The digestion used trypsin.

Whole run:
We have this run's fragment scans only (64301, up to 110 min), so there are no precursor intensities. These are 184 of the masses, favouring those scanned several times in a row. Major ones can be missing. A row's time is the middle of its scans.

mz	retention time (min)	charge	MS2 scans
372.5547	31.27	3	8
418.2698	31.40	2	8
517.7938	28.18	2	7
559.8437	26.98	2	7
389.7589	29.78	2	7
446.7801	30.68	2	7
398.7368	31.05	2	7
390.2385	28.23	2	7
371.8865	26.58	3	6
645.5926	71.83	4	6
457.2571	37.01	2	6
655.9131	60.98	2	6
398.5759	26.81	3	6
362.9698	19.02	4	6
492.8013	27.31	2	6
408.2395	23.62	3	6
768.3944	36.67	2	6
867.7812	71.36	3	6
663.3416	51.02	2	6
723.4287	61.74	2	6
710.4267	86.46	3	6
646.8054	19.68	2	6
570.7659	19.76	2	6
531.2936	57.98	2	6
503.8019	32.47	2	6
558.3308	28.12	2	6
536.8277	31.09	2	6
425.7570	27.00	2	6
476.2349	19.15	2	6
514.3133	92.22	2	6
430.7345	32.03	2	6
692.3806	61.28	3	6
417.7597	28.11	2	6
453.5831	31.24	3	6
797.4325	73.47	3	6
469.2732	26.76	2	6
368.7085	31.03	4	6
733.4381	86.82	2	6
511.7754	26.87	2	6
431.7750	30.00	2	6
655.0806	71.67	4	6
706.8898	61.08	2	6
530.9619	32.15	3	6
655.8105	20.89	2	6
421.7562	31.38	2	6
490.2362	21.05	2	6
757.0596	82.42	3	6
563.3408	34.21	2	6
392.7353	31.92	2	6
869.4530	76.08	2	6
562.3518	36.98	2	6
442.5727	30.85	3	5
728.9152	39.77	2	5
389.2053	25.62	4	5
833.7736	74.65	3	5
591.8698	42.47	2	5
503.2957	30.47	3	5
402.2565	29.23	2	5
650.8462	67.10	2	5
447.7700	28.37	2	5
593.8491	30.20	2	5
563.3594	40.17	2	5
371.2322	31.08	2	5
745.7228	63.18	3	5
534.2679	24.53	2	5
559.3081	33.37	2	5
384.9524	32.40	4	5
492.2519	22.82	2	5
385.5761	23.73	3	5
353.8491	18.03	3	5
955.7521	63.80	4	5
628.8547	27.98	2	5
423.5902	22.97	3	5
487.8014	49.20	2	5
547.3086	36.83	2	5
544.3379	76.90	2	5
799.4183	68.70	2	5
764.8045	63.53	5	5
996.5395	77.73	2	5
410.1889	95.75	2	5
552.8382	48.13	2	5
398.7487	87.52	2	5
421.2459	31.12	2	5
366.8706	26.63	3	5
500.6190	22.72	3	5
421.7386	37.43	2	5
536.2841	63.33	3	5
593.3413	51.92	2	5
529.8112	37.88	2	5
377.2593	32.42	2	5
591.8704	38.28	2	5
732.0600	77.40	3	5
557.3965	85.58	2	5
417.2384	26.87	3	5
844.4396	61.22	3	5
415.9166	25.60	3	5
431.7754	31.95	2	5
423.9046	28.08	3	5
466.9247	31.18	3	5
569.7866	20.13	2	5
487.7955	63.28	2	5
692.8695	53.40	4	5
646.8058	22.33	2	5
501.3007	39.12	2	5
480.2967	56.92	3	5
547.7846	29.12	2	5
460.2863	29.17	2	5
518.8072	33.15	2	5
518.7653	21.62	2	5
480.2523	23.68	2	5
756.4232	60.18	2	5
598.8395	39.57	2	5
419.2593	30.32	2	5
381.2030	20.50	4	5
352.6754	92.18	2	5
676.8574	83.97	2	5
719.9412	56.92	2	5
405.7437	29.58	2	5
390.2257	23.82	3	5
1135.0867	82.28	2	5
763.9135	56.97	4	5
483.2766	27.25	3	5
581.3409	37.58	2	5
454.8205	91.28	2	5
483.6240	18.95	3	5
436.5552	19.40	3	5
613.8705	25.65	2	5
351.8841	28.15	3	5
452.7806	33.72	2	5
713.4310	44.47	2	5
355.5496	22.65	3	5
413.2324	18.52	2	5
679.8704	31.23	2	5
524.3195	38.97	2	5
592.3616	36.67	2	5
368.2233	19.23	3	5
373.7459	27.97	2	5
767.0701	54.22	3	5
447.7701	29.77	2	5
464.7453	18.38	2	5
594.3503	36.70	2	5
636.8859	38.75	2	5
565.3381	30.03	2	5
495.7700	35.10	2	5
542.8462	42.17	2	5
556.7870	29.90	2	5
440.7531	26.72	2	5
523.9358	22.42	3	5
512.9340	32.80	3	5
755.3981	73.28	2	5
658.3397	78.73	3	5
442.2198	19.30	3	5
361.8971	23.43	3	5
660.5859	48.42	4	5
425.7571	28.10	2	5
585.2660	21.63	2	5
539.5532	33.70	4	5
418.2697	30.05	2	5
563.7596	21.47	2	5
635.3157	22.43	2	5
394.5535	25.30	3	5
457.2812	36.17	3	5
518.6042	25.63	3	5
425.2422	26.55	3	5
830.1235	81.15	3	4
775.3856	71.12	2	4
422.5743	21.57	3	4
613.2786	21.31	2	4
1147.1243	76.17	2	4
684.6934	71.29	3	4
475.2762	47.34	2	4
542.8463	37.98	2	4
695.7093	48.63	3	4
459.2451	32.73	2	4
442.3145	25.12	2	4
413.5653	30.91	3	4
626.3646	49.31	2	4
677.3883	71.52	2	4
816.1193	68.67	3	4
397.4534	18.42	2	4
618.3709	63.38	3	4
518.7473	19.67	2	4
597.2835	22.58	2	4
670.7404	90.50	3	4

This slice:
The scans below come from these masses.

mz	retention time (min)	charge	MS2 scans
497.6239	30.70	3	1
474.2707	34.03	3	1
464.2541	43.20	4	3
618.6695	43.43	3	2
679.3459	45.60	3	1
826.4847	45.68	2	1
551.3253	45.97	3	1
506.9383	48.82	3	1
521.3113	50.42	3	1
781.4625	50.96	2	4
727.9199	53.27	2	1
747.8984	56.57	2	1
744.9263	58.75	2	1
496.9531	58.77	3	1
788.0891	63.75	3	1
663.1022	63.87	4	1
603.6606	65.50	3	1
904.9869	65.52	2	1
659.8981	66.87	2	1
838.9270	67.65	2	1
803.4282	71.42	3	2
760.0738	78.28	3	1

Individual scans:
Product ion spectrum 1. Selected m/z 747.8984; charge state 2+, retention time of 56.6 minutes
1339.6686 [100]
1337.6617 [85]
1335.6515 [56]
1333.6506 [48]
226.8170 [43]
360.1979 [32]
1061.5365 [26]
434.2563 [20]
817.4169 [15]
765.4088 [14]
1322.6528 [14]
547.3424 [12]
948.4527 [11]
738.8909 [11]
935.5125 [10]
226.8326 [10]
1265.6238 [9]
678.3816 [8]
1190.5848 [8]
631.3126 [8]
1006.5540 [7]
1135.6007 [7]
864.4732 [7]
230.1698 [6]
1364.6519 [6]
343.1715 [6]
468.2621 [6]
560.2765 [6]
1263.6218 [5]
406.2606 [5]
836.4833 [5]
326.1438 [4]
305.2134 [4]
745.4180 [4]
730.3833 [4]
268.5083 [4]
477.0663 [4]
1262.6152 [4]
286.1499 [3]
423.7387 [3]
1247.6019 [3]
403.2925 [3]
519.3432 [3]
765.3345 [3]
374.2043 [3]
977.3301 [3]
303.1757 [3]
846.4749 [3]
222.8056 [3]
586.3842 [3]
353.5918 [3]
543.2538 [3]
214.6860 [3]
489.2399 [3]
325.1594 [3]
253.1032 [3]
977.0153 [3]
Suggested sequence: [TMTpro]-ELMSVAAEGQR
Confidence in the match: 0.99
Next best: none found
Peak labels:
303.1757 y2
360.1979 y3
489.2399 y4
560.2765 y5
631.3126 y6
730.3833 y7
817.4169 y8
948.4527 y9
1061.5365 y10
434.2563 b1
547.3424 b2
678.3816 b3
765.4088 b4
864.4732 b5
935.5125 b6
1006.5540 b7
1135.6007 b8
286.1499 y2-NH3
343.1715 y3-NH3
543.2538 y5-NH3
846.4749 b5-H2O
406.2606 a1
519.3432 a2
836.4833 a5
738.8909 prec-H2O^2
305.2134 cleaved tag

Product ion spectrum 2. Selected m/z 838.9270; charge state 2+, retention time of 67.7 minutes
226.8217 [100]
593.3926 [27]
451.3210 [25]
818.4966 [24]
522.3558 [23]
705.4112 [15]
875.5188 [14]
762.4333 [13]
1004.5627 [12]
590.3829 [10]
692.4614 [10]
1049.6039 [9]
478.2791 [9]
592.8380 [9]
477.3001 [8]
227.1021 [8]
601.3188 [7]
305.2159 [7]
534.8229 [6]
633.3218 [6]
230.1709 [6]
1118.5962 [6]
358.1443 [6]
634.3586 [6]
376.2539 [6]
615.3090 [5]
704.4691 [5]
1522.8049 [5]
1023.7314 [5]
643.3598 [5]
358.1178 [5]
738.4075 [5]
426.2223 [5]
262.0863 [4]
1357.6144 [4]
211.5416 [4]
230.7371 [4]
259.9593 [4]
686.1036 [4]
Suggested sequence: unknown
Part of the spectrum fits: [TMTpro]-ATIDGLENM[Oxidation]NSPEMVAAK[TMTpro], charge 3, m/z 839.11; its peaks: y1 451.3210, b2 477.3001, y2 522.3558, b3 590.3829, y3 593.3926, y4 692.4614, b4 705.4112, b5 762.4333, b6 875.5188, b7 1004.5627, y7 1049.6039, b8 1118.5962

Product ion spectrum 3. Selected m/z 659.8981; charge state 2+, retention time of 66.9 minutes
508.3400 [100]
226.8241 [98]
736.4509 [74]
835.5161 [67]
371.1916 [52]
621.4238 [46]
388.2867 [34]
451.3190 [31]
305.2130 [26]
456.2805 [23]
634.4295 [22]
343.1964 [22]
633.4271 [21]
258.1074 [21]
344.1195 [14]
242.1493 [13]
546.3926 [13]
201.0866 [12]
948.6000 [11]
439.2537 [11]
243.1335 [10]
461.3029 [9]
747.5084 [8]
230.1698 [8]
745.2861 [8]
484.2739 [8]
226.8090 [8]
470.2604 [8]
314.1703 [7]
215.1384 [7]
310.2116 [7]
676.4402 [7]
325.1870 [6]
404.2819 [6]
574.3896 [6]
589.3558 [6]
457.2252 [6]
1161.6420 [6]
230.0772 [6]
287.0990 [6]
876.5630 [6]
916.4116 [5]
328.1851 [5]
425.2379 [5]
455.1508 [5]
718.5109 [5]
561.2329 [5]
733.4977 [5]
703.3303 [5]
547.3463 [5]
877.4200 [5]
Suggested sequence: LGAEIVDLGK[TMTpro]
Confidence in the match: 0.99
Next best: none found
Peak labels:
451.3190 y1
508.3400 y2
621.4238 y3
736.4509 y4
835.5161 y5
948.6000 y6
242.1493 b3
371.1916 b4
484.2739 b5
343.1964 a4
456.2805 a5
201.0866 int(AE)
215.1384 int(EI-CO)
243.1335 int(EI)
258.1074 int(GAE)
314.1703 int(AEI)
328.1851 int(IVD)
457.2252 int(EIVD)
305.2130 cleaved tag

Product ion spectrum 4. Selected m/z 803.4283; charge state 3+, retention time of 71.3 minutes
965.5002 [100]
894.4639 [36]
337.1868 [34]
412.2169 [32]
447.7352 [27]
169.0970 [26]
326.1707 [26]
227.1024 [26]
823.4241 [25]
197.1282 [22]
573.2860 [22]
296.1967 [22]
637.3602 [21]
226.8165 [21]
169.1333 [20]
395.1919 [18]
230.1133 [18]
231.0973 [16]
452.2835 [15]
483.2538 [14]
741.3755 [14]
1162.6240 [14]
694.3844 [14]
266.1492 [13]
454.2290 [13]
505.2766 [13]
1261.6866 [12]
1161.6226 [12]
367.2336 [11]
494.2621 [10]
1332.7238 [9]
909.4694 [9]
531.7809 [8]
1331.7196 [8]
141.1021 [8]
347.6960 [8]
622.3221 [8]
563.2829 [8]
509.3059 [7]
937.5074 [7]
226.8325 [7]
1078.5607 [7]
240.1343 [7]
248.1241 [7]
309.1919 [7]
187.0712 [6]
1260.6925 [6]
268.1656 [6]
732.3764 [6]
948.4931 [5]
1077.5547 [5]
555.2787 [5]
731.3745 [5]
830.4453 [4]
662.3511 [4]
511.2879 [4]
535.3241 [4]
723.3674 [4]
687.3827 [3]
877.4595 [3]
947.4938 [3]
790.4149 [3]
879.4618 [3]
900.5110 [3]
Suggested sequence: [TMTpro]-FGQGEAAPVVAPAPAPAPEVQT
Confidence in the match: 0.99
Next best: none found
Peak labels:
248.1241 y2
573.2860 y5
741.3755 y7
909.4694 y9
1077.5547 y11
452.2835 b1
509.3059 b2
637.3602 b3
694.3844 b4
823.4241 b5
894.4639 b6
965.5002 b7
1161.6226 b9
1260.6925 b10
1331.7196 b11
230.1133 y2-H2O
231.0973 y2-NH3
555.2787 y5-H2O
723.3674 y7-H2O
947.4938 b7-H2O
937.5074 a7
141.1021 int(AP-CO)
169.0970 int(AP)
169.1333 int(PV-CO)
187.0712 int(GE)
197.1282 int(PV)
227.1024 int(PE)
240.1343 int(AAP)
266.1492 int(PAP)
268.1656 int(APV)
296.1967 int(PVV)
326.1707 int(PEV)
337.1868 int(APAP)
367.2336 int(APVV)
395.1919 int(PAPE)
454.2290 int(PEVQ)
494.2621 int(PAPEV)
505.2766 int(PAPAPA)
535.3241 int(PVVAPA)
563.2829 int(PAPAPE)
622.3221 int(PAPEVQ)
1078.5607 y11 M+1
1162.6240 b9 M+1
1332.7238 b11 M+1

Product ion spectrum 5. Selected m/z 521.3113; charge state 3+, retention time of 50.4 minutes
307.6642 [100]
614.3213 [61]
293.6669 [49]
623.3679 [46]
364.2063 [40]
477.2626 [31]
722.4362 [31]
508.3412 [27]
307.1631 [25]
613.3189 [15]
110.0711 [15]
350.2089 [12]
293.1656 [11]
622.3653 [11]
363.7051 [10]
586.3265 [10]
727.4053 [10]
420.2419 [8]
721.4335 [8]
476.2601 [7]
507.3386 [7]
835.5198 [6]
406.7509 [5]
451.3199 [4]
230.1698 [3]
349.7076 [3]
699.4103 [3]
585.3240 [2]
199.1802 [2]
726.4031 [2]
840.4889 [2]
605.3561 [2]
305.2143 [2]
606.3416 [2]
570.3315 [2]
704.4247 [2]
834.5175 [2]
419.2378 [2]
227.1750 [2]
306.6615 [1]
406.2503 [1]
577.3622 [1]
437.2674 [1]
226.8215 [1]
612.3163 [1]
Suggested sequence: [TMTpro]-DIGHVLDGK[TMTpro]
Confidence in the match: 0.45
Next best: [TMTpro]-DIGVHLDGK[TMTpro] 0.30
The order of two neighbouring residues is in doubt.
Peak labels (best match):
451.3199 y1
508.3412 y2
623.3679 y3
835.5198 y5
420.2419 b1
727.4053 b4
364.2063 b4^2
605.3561 y3-H2O
606.3416 y3-NH3
699.4103 a4
110.0711 H immonium
305.2143 cleaved tag

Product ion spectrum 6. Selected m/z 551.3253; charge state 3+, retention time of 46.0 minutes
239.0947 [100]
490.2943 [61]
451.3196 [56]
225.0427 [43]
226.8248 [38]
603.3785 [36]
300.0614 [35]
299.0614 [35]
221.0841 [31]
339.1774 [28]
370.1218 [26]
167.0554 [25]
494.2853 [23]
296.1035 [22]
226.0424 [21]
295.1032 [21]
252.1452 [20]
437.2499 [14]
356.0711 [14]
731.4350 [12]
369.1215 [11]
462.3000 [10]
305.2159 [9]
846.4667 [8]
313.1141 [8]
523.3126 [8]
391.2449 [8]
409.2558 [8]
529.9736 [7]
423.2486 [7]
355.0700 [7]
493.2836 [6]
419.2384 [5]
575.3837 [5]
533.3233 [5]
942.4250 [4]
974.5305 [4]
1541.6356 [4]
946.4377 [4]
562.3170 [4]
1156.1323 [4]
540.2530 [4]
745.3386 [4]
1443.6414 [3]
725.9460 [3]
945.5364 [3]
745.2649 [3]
Suggested sequence: [TMTpro]-GGALQDQQVK[TMTpro]
Confidence in the match: 0.98
Next best: none found
Peak labels:
451.3196 y1
490.2943 b3
603.3785 b4
731.4350 b5
846.4667 b6
974.5305 b7
462.3000 a3
575.3837 a4
305.2159 cleaved tag

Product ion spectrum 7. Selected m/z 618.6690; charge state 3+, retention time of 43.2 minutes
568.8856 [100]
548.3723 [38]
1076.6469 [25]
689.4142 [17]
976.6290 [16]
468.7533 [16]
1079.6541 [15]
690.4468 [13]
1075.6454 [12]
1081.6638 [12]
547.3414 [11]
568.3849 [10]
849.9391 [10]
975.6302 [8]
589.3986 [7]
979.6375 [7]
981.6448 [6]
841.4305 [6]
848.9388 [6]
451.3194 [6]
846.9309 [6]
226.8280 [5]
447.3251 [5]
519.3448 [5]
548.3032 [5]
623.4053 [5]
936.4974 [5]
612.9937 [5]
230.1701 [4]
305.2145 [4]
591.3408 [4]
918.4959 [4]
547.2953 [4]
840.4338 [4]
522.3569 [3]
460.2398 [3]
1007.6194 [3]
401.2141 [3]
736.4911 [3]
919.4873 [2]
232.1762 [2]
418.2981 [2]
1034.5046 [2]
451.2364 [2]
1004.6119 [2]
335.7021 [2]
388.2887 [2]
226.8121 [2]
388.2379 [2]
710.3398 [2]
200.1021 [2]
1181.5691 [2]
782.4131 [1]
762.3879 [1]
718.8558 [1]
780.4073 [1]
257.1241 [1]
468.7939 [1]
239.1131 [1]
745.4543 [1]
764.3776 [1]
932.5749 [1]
Suggested sequence: [TMTpro]-ITHFDHERIPER
Confidence in the match: 0.90
Next best: none found
Peak labels:
401.2141 y3
335.7021 y5^2
936.4974 y7
468.7533 y7^2
718.8558 y11^2
418.2981 b1
519.3448 b2
918.4959 b5
840.4338 b11^2
782.4131 y6-NH3
460.2398 y7-NH3^2
1034.5046 y8-NH3
1181.5691 y9-NH3
710.3398 y11-NH3^2
612.9937 prec-NH3^3
305.2145 cleaved tag

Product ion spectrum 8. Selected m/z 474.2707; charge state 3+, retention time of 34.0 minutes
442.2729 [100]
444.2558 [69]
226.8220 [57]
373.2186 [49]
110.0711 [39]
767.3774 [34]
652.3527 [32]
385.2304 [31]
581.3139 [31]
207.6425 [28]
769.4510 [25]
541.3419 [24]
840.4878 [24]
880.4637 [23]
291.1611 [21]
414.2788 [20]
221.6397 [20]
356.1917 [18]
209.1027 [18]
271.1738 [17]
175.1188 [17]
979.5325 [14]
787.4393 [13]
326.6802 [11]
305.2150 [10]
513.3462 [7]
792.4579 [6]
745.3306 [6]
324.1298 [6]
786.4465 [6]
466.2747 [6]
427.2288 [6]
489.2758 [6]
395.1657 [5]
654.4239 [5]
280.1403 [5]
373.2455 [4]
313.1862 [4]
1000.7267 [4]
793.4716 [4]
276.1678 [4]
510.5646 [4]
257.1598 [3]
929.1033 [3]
Suggested sequence: [TMTpro]-HVLDAHAPTR
Confidence in the match: 0.99
Next best: none found
Peak labels:
175.1188 y1
276.1678 y2
373.2186 y3
444.2558 y4
581.3139 y5
291.1611 y5^2
652.3527 y6
326.6802 y6^2
767.3774 y7
880.4637 y8
979.5325 y9
442.2729 b1
221.6397 b1^2
541.3419 b2
271.1738 b2^2
654.4239 b3
769.4510 b4
385.2304 b4^2
840.4878 b5
489.2758 b6^2
356.1917 y3-NH3
427.2288 y4-NH3
414.2788 a1
513.3462 a2
209.1027 int(AH)
280.1403 int(AHA)
324.1298 int(DAH)
395.1657 int(DAHA)
110.0711 H immonium
305.2150 cleaved tag

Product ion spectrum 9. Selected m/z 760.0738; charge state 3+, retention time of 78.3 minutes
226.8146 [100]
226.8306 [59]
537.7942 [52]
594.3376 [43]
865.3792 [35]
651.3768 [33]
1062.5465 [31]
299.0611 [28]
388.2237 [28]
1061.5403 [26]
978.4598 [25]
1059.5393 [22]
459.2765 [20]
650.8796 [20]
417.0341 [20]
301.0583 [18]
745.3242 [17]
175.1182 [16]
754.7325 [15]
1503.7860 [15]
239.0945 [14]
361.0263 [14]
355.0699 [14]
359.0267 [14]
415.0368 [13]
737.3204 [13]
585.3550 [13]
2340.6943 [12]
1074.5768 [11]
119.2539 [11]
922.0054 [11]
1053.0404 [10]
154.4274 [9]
Suggested sequence: [TMTpro]-RAQDGLELLIQNGEFDR
Confidence in the match: 0.90
Next best: none found
Peak labels:
175.1182 y1
737.3204 y6
865.3792 y7
978.4598 y8
1503.7860 y13
388.2237 b4^2
1074.5768 b7
537.7942 b7^2
594.3376 b8^2
650.8796 b9^2

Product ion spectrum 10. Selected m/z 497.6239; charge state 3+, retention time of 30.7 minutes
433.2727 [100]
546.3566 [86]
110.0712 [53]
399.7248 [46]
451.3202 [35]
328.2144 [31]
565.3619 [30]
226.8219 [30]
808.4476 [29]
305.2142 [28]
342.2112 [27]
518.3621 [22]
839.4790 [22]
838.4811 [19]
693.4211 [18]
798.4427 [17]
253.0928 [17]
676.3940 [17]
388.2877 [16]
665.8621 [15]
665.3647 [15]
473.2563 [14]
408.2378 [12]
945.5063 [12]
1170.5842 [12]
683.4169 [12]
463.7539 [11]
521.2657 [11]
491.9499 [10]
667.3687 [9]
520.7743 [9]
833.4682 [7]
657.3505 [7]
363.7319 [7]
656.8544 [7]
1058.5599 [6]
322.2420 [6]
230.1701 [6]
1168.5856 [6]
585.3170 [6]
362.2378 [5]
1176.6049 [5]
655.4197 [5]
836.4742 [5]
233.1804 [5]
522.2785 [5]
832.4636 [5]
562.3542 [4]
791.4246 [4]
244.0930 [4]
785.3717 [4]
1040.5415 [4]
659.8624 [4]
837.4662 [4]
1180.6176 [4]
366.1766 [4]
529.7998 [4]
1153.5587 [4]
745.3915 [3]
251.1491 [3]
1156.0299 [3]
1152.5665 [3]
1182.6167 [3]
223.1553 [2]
Suggested sequence: [TMTpro]-QIHDQNK[TMTpro]
Confidence in the match: 0.99
Next best: none found
Peak labels:
451.3202 y1
565.3619 y2
693.4211 y3
808.4476 y4
945.5063 y5
473.2563 y5^2
529.7998 y6^2
433.2727 b1
546.3566 b2
683.4169 b3
342.2112 b3^2
798.4427 b4
399.7248 b4^2
463.7539 b5^2
1040.5415 b6
520.7743 b6^2
676.3940 y3-NH3
791.4246 y4-NH3
518.3621 a2
655.4197 a3
491.9499 prec-NH3^3
223.1553 int(IH-CO)
244.0930 int(DQ)
251.1491 int(IH)
253.0928 int(HD)
366.1766 int(IHD)
110.0712 H immonium
305.2142 cleaved tag

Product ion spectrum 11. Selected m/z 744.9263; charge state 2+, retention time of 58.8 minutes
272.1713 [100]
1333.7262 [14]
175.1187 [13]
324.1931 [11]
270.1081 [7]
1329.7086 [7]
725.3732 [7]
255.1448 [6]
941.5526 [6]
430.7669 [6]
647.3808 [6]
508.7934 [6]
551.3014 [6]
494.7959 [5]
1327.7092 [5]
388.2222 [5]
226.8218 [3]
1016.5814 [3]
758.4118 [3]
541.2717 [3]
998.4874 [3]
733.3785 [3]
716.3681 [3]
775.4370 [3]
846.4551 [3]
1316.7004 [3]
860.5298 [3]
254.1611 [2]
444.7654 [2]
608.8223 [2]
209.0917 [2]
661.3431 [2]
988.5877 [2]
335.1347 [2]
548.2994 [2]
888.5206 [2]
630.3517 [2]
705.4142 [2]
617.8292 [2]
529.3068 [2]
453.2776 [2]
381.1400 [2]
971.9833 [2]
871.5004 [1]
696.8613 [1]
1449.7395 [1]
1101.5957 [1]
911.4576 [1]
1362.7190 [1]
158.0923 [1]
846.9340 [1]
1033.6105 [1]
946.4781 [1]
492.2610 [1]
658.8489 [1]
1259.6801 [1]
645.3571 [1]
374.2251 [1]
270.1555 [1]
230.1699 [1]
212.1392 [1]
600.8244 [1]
Suggested sequence: [TMTpro]-GADANILQQVR
Confidence in the match: 0.90
Next best: none found
Peak labels:
175.1187 y1
941.5526 y8
548.2994 b3
733.3785 b5
846.4551 b6
158.0923 y1-NH3

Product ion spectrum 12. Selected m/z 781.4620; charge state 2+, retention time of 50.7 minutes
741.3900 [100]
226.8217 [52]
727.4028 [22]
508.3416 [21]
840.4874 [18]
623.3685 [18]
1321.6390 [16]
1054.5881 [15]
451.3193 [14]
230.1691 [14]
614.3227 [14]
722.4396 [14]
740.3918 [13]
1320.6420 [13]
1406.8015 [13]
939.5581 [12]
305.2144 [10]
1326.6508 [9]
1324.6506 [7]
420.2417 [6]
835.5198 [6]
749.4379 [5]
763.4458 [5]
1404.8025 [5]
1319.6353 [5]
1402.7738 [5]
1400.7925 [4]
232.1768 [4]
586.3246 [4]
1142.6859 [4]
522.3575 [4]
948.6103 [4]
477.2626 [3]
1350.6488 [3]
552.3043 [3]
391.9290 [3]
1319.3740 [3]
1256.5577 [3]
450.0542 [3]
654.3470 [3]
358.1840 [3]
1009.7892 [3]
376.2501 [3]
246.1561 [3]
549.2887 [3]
Suggested sequence: [TMTpro]-DIGHVLDGK[TMTpro]
Confidence in the match: 0.35
Next best: [TMTpro]-DIGVHLDGK[TMTpro] 0.15
The order of two neighbouring residues is in doubt.
Peak labels (best match):
451.3193 y1
508.3416 y2
623.3685 y3
835.5198 y5
1142.6859 y8
420.2417 b1
727.4028 b4
939.5581 b6
1054.5881 b7
305.2144 cleaved tag

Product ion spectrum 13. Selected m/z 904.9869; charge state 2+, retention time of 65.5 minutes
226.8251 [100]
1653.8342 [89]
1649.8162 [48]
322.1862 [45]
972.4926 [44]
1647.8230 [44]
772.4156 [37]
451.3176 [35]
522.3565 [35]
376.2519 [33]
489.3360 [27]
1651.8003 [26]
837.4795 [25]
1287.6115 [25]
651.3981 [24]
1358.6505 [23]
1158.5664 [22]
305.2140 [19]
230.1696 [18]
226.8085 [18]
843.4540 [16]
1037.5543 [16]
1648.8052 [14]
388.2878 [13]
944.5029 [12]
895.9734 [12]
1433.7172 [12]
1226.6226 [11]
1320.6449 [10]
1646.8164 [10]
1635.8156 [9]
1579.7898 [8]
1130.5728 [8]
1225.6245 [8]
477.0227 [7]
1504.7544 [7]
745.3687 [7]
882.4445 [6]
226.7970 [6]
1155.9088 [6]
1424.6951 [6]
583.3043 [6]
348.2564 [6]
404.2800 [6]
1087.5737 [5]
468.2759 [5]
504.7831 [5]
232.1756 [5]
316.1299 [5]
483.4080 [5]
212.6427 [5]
Suggested sequence: [TMTpro]-ALEGD[Dehydrated]AEWEAK[TMTpro]
Confidence in the match: 0.55
Next best: [TMTpro]-ALE[Dehydrated]GDAEWEAK[TMTpro] 0.30
The peaks do not settle the modification site.
Peak labels (best match):
451.3176 y1
522.3565 y2
651.3981 y3
837.4795 y4
1037.5543 y6
1320.6449 y9
1433.7172 y10
376.2519 b1
489.3360 b2
772.4156 b5
843.4540 b6
972.4926 b7
1158.5664 b8
1287.6115 b9
1358.6505 b10
348.2564 a1
944.5029 a7
1130.5728 a8
895.9734 prec-H2O^2
316.1299 int(EW)
305.2140 cleaved tag

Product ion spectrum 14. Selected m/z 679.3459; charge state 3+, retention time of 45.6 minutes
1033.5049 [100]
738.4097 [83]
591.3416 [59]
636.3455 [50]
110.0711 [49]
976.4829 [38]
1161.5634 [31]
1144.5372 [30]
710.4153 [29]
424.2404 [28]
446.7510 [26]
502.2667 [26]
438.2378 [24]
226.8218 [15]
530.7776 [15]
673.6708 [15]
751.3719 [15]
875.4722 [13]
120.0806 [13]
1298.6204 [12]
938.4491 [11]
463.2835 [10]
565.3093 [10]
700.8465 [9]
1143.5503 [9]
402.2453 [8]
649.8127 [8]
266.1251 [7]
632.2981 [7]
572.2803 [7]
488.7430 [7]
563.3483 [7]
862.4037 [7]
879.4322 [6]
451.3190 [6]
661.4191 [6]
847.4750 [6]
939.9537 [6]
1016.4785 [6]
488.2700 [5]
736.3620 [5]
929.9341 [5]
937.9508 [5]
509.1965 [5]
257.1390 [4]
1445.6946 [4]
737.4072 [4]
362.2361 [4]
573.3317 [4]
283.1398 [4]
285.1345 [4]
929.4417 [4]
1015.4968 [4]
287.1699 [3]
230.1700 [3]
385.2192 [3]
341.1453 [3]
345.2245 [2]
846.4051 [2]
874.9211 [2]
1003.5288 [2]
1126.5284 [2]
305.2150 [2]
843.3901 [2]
Suggested sequence: [TMTpro]-GTQFHQGPQDAYGGIR
Confidence in the match: 0.99
Next best: none found
Peak labels:
345.2245 y3
402.2453 y4
565.3093 y5
636.3455 y6
751.3719 y7
879.4322 y8
976.4829 y9
488.7430 y9^2
1033.5049 y10
1161.5634 y11
1298.6204 y12
649.8127 y12^2
1445.6946 y13
362.2361 b1
463.2835 b2
591.3416 b3
738.4097 b4
875.4722 b5
438.2378 b5^2
1003.5288 b6
502.2667 b6^2
530.7776 b7^2
700.8465 b10^2
736.3620 b11^2
846.4051 b13^2
874.9211 b14^2
385.2192 y4-NH3
862.4037 y8-NH3
1015.4968 y10-H2O
1016.4785 y10-NH3
1143.5503 y11-H2O
1144.5372 y11-NH3
572.2803 y11-H2O^2
573.3317 b3-H2O
563.3483 a3
710.4153 a4
847.4750 a5
673.6708 prec-NH3^3
257.1390 int(FH-CO)
266.1251 int(HQ)
283.1398 int(QGP)
285.1345 int(FH)
341.1453 int(PQD)
110.0711 H immonium
120.0806 F immonium
305.2150 cleaved tag

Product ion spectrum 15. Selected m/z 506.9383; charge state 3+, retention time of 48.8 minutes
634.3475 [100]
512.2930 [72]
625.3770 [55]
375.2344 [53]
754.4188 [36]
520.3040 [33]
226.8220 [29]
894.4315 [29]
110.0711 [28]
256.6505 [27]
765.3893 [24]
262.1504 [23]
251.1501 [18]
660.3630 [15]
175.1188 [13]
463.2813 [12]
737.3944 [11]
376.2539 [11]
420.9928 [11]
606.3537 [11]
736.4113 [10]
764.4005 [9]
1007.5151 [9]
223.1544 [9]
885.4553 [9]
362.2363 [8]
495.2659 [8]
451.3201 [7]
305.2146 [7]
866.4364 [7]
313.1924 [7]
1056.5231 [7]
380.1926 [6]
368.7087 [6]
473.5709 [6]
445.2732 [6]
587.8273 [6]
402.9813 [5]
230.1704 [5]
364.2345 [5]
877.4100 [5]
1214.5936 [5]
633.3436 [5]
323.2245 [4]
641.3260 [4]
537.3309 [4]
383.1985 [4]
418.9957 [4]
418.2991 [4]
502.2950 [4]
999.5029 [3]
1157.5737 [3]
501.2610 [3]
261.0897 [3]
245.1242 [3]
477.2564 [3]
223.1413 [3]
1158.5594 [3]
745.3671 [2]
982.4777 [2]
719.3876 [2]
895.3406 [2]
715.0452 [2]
Suggested sequence: [TMTpro]-GTGNMELHLSR
Confidence in the match: 0.99
Next best: none found
Peak labels:
175.1188 y1
262.1504 y2
375.2344 y3
512.2930 y4
256.6505 y4^2
625.3770 y5
313.1924 y5^2
754.4188 y6
885.4553 y7
999.5029 y8
1056.5231 y9
1157.5737 y10
362.2363 b1
463.2813 b2
520.3040 b3
634.3475 b4
765.3893 b5
894.4315 b6
1007.5151 b7
245.1242 y2-NH3
495.2659 y4-NH3
736.4113 y6-H2O
737.3944 y6-NH3
368.7087 y6-H2O^2
982.4777 y8-NH3
445.2732 b2-H2O
502.2950 b3-H2O
877.4100 b6-NH3
606.3537 a4
866.4364 a6
501.2610 prec-NH3^3
223.1544 int(LH-CO)
251.1501 int(LH)
261.0897 int(ME)
364.2345 int(LHL)
380.1926 int(ELH)
110.0711 H immonium
305.2146 cleaved tag

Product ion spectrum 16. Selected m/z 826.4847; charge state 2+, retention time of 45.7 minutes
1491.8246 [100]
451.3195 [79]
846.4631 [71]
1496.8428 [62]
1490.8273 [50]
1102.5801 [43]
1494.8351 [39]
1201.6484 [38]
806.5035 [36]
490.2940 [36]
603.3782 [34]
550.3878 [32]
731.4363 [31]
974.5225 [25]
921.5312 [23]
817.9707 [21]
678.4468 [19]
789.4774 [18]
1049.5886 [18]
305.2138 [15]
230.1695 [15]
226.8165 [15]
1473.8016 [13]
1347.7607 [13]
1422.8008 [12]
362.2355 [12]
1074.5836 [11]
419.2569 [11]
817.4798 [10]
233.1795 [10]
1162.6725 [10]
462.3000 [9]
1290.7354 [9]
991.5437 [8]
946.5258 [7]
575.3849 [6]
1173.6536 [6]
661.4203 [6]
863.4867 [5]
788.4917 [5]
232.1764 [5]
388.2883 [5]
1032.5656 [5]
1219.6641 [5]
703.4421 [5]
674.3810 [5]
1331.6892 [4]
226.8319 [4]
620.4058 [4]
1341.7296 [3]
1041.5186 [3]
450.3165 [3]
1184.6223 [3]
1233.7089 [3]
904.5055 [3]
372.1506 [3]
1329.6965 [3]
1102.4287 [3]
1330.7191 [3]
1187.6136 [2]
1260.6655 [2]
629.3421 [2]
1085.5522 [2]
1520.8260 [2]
Same neutral mass as scan 6, at another charge and at about the same time. The peaks in common include that scan's b3, b4, b5, b6, b7 and y1.
Suggested sequence: [TMTpro]-GGALQDQQVK[TMTpro]
Confidence in the match: 0.99
Next best: none found
Peak labels:
451.3195 y1
550.3878 y2
678.4468 y3
806.5035 y4
921.5312 y5
1049.5886 y6
1162.6725 y7
1233.7089 y8
1290.7354 y9
362.2355 b1
419.2569 b2
490.2940 b3
603.3782 b4
731.4363 b5
846.4631 b6
974.5225 b7
1102.5801 b8
1201.6484 b9
661.4203 y3-NH3
788.4917 y4-H2O
789.4774 y4-NH3
904.5055 y5-NH3
1032.5656 y6-NH3
1085.5522 b8-NH3
1184.6223 b9-NH3
462.3000 a3
575.3849 a4
703.4421 a5
946.5258 a7
1074.5836 a8
1173.6536 a9
817.4798 prec-H2O^2
817.9707 prec-NH3^2
372.1506 int(QDQ)
305.2138 cleaved tag

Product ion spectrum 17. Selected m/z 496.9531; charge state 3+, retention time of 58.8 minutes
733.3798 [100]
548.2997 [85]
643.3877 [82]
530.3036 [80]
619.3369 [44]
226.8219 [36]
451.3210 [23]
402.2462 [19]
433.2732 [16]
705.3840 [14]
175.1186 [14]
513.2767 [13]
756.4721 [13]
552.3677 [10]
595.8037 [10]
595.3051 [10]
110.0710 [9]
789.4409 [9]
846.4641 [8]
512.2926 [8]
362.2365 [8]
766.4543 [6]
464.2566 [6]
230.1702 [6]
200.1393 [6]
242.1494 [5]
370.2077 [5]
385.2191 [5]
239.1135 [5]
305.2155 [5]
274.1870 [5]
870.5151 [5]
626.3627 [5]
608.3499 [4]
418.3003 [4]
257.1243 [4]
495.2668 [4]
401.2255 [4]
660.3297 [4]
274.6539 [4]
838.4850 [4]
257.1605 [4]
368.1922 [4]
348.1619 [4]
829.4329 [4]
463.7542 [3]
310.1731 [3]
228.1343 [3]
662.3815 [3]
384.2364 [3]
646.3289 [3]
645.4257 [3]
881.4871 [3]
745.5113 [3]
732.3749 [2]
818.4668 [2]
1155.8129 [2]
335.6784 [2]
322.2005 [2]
Same neutral mass as scan 11, at another charge and at about the same time. Shared peaks include that scan's b3, b5, b6 and y1.
Suggested sequence: [TMTpro]-GADANILQQVR
Confidence in the match: 0.99
Next best: none found
Peak labels:
175.1186 y1
274.1870 y2
402.2462 y3
530.3036 y4
643.3877 y5
322.2005 y5^2
756.4721 y6
870.5151 y7
362.2365 b1
433.2732 b2
548.2997 b3
619.3369 b4
733.3798 b5
846.4641 b6
257.1605 y2-NH3
384.2364 y3-H2O
385.2191 y3-NH3
512.2926 y4-H2O
513.2767 y4-NH3
626.3627 y5-NH3
829.4329 b6-NH3
705.3840 a5
818.4668 a6
200.1393 int(NI-CO)
228.1343 int(NI)
242.1494 int(LQ)
257.1243 int(QQ)
370.2077 int(LQQ)
305.2155 cleaved tag

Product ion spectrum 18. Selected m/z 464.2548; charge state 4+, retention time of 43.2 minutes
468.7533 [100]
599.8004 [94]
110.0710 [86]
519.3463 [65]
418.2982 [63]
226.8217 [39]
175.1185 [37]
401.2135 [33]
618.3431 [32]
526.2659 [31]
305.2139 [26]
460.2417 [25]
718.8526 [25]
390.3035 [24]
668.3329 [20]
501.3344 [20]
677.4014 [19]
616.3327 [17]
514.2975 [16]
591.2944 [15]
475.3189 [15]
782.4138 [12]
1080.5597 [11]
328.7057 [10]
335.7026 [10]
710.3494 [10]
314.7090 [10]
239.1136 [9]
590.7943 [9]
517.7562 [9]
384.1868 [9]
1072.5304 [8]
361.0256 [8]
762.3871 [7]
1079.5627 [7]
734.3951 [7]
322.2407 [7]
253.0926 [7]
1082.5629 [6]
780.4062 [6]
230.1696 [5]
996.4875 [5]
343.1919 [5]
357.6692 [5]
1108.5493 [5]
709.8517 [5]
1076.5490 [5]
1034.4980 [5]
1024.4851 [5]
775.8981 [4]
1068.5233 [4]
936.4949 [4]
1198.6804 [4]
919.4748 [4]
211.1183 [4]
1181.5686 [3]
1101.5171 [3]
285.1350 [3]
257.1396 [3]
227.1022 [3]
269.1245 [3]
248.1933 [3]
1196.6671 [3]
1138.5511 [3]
The same neutral mass as scan 7, in a different charge state and at about the same time. Recurring here: scan 7's b1, b2, y3, y5^2, y7, y7^2 and y11^2.
Suggested sequence: [TMTpro]-ITHFDHERIPER
Confidence in the match: 0.99
Next best: none found
Peak labels:
175.1185 y1
401.2135 y3
514.2975 y4
335.7026 y5^2
936.4949 y7
468.7533 y7^2
526.2659 y8^2
599.8004 y9^2
668.3329 y10^2
718.8526 y11^2
418.2982 b1
519.3463 b2
328.7057 b3^2
384.1868 y3-NH3
782.4138 y6-NH3
919.4748 y7-NH3
460.2417 y7-NH3^2
1034.4980 y8-NH3
517.7562 y8-NH3^2
1181.5686 y9-NH3
590.7943 y9-H2O^2
709.8517 y11-H2O^2
501.3344 b2-H2O
390.3035 a1
211.1183 int(TH-CO)
227.1022 int(PE)
239.1136 int(TH)
253.0926 int(DH)
257.1396 int(HF-CO)
285.1350 int(HF)
110.0710 H immonium
305.2139 cleaved tag

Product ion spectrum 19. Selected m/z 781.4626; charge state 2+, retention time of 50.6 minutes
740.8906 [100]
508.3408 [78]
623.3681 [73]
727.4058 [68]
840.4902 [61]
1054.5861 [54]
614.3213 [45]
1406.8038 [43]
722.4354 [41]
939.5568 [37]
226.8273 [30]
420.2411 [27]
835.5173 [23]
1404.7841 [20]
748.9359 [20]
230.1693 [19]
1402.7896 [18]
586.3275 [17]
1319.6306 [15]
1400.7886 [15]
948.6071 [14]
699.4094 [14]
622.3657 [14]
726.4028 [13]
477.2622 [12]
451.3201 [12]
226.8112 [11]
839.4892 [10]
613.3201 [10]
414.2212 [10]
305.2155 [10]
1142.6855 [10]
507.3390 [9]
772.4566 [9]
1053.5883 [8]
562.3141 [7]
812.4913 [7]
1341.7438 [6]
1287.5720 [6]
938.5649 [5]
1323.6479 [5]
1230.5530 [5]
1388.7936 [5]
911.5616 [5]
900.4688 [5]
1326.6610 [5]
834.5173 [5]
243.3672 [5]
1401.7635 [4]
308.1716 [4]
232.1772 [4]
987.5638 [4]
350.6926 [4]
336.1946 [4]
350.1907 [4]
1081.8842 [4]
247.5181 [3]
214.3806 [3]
Suggested sequence: unidentified

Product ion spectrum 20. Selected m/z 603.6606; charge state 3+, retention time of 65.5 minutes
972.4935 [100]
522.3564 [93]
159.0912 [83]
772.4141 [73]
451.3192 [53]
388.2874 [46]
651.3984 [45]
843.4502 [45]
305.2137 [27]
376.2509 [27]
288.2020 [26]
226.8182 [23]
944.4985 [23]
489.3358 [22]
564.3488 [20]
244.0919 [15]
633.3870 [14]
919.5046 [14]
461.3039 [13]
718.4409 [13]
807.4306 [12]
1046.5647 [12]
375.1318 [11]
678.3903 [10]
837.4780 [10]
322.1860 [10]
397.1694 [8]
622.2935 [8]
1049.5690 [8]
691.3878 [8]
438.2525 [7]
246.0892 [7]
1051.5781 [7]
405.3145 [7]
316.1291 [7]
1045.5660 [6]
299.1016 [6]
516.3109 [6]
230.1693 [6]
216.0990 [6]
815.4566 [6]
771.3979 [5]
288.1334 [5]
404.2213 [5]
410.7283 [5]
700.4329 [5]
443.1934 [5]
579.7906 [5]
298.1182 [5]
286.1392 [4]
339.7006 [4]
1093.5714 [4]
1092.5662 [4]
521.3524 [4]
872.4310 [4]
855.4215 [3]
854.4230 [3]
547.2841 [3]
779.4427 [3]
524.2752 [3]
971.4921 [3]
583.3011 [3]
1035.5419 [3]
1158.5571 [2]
Suggested sequence: [TMTpro]-ALEGD[Dehydrated]AEWEAK[TMTpro]
Confidence in the match: 0.55
Next best: [TMTpro]-ALE[Dehydrated]GDAEWEAK[TMTpro] 0.35
The peaks do not settle the modification site.
Peak labels (best match):
451.3192 y1
522.3564 y2
651.3984 y3
837.4780 y4
376.2509 b1
489.3358 b2
772.4141 b5
843.4502 b6
972.4935 b7
633.3870 y3-H2O
410.7283 y4-NH3^2
815.4566 a6
944.4985 a7
288.1334 int(EW-CO)
298.1182 int(EW-H2O)
316.1291 int(EW)
397.1694 int(LEGD[Dehydrated])
159.0912 W immonium
305.2137 cleaved tag

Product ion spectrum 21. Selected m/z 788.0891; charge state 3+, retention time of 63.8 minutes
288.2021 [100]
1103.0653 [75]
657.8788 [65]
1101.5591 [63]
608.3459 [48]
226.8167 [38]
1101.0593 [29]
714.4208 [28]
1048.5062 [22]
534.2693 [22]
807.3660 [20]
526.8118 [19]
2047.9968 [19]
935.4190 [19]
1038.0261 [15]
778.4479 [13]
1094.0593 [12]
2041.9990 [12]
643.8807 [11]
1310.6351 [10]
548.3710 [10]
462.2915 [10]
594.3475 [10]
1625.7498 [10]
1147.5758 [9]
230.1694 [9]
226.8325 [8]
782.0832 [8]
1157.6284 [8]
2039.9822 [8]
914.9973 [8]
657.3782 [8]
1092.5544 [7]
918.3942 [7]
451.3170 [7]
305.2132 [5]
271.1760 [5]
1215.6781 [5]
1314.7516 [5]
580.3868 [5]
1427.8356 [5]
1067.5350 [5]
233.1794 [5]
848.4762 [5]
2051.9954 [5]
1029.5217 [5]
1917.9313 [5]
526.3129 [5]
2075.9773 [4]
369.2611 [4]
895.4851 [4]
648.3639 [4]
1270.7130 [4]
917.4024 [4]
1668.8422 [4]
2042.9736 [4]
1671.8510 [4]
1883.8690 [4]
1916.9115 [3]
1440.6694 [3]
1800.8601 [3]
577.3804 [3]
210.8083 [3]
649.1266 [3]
Suggested sequence: [TMTpro]-K[TMTpro]GEEYVIQGTDMDLR
Confidence in the match: 0.99
Next best: none found
Peak labels:
288.2021 y2
534.2693 y4
807.3660 y7
935.4190 y8
1048.5062 y9
1147.5758 y10
1310.6351 y11
1625.7498 y14
369.2611 b1^2
462.2915 b3^2
526.8118 b4^2
1215.6781 b5
608.3459 b5^2
1314.7516 b6
657.8788 b6^2
1427.8356 b7
714.4208 b7^2
778.4479 b8^2
914.9973 b11^2
1038.0261 b13^2
271.1760 y2-NH3
917.4024 y8-H2O
918.3942 y8-NH3
848.4762 b10-H2O^2
1029.5217 b13-NH3^2
782.0832 prec-H2O^3
305.2132 cleaved tag

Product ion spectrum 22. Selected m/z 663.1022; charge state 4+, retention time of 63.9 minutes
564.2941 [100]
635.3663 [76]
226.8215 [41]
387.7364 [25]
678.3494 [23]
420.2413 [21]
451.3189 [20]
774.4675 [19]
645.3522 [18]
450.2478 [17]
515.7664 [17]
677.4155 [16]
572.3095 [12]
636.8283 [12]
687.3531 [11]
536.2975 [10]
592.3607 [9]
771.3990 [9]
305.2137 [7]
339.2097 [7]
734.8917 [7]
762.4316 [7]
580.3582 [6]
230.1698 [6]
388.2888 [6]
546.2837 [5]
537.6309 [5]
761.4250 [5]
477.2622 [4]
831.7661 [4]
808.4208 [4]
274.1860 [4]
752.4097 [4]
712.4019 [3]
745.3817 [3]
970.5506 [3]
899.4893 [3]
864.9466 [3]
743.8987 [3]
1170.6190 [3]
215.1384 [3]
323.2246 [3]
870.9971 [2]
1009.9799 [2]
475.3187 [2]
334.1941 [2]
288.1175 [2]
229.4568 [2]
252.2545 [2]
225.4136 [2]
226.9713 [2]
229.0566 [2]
Suggested sequence: [TMTpro]-TVQEHMIETLQNM[Oxidation]PPEK[TMTpro]
Confidence in the match: 0.99
Next best: none found
Peak labels:
451.3189 y1
580.3582 y2
677.4155 y3
339.2097 y3^2
774.4675 y4
387.7364 y4^2
762.4316 b4
899.4893 b5
450.2478 b5^2
515.7664 b6^2
572.3095 b7^2
636.8283 b8^2
687.3531 b9^2
743.8987 b10^2
864.9466 b12^2
745.3817 y10-NH3^2
678.3494 b9-H2O^2
734.8917 b10-H2O^2
305.2137 cleaved tag

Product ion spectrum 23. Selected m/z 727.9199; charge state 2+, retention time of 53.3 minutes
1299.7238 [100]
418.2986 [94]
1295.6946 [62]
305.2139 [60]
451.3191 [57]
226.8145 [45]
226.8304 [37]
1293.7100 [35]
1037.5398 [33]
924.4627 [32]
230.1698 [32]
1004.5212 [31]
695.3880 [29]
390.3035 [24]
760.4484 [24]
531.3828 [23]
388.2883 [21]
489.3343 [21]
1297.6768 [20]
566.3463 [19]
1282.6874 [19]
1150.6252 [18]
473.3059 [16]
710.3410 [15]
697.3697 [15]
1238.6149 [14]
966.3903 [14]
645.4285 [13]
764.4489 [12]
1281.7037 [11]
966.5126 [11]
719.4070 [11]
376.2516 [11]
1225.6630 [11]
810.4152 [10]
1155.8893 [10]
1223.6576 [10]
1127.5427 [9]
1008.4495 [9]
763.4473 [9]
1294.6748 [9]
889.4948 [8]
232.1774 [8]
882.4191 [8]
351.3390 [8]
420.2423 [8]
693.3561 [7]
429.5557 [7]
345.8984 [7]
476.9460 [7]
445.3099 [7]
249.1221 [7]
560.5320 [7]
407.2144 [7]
Suggested sequence: [TMTpro]-IINDEDK[TMTpro]
Confidence in the match: 0.99
Next best: none found
Peak labels:
451.3191 y1
566.3463 y2
695.3880 y3
810.4152 y4
924.4627 y5
1037.5398 y6
418.2986 b1
531.3828 b2
645.4285 b3
760.4484 b4
889.4948 b5
1004.5212 b6
390.3035 a1
719.4070 prec-NH3^2
305.2139 cleaved tag

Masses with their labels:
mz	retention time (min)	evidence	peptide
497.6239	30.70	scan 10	[TMTpro]-QIHDQNK[TMTpro]
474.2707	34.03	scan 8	[TMTpro]-HVLDAHAPTR
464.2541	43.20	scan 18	[TMTpro]-ITHFDHERIPER
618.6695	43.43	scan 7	[TMTpro]-ITHFDHERIPER
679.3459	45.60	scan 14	[TMTpro]-GTQFHQGPQDAYGGIR
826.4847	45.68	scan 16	[TMTpro]-GGALQDQQVK[TMTpro]
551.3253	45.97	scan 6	[TMTpro]-GGALQDQQVK[TMTpro]
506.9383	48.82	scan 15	[TMTpro]-GTGNMELHLSR
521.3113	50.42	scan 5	[TMTpro]-DIGHVLDGK[TMTpro] (only a guess)
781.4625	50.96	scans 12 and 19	[TMTpro]-DIGHVLDGK[TMTpro] (only a guess)
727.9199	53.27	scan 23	[TMTpro]-IINDEDK[TMTpro]
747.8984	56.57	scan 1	[TMTpro]-ELMSVAAEGQR
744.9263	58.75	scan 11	[TMTpro]-GADANILQQVR
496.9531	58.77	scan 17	[TMTpro]-GADANILQQVR
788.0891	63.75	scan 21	[TMTpro]-K[TMTpro]GEEYVIQGTDMDLR
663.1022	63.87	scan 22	[TMTpro]-TVQEHMIETLQNM[Oxidation]PPEK[TMTpro]
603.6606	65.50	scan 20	[TMTpro]-ALEGD[Dehydrated]AEWEAK[TMTpro] (site uncertain)
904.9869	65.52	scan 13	[TMTpro]-ALEGD[Dehydrated]AEWEAK[TMTpro] (site uncertain)
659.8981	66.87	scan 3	LGAEIVDLGK[TMTpro]
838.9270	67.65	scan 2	unlabelled
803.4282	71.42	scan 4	[TMTpro]-FGQGEAAPVVAPAPAPAPEVQT
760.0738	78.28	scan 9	[TMTpro]-RAQDGLELLIQNGEFDR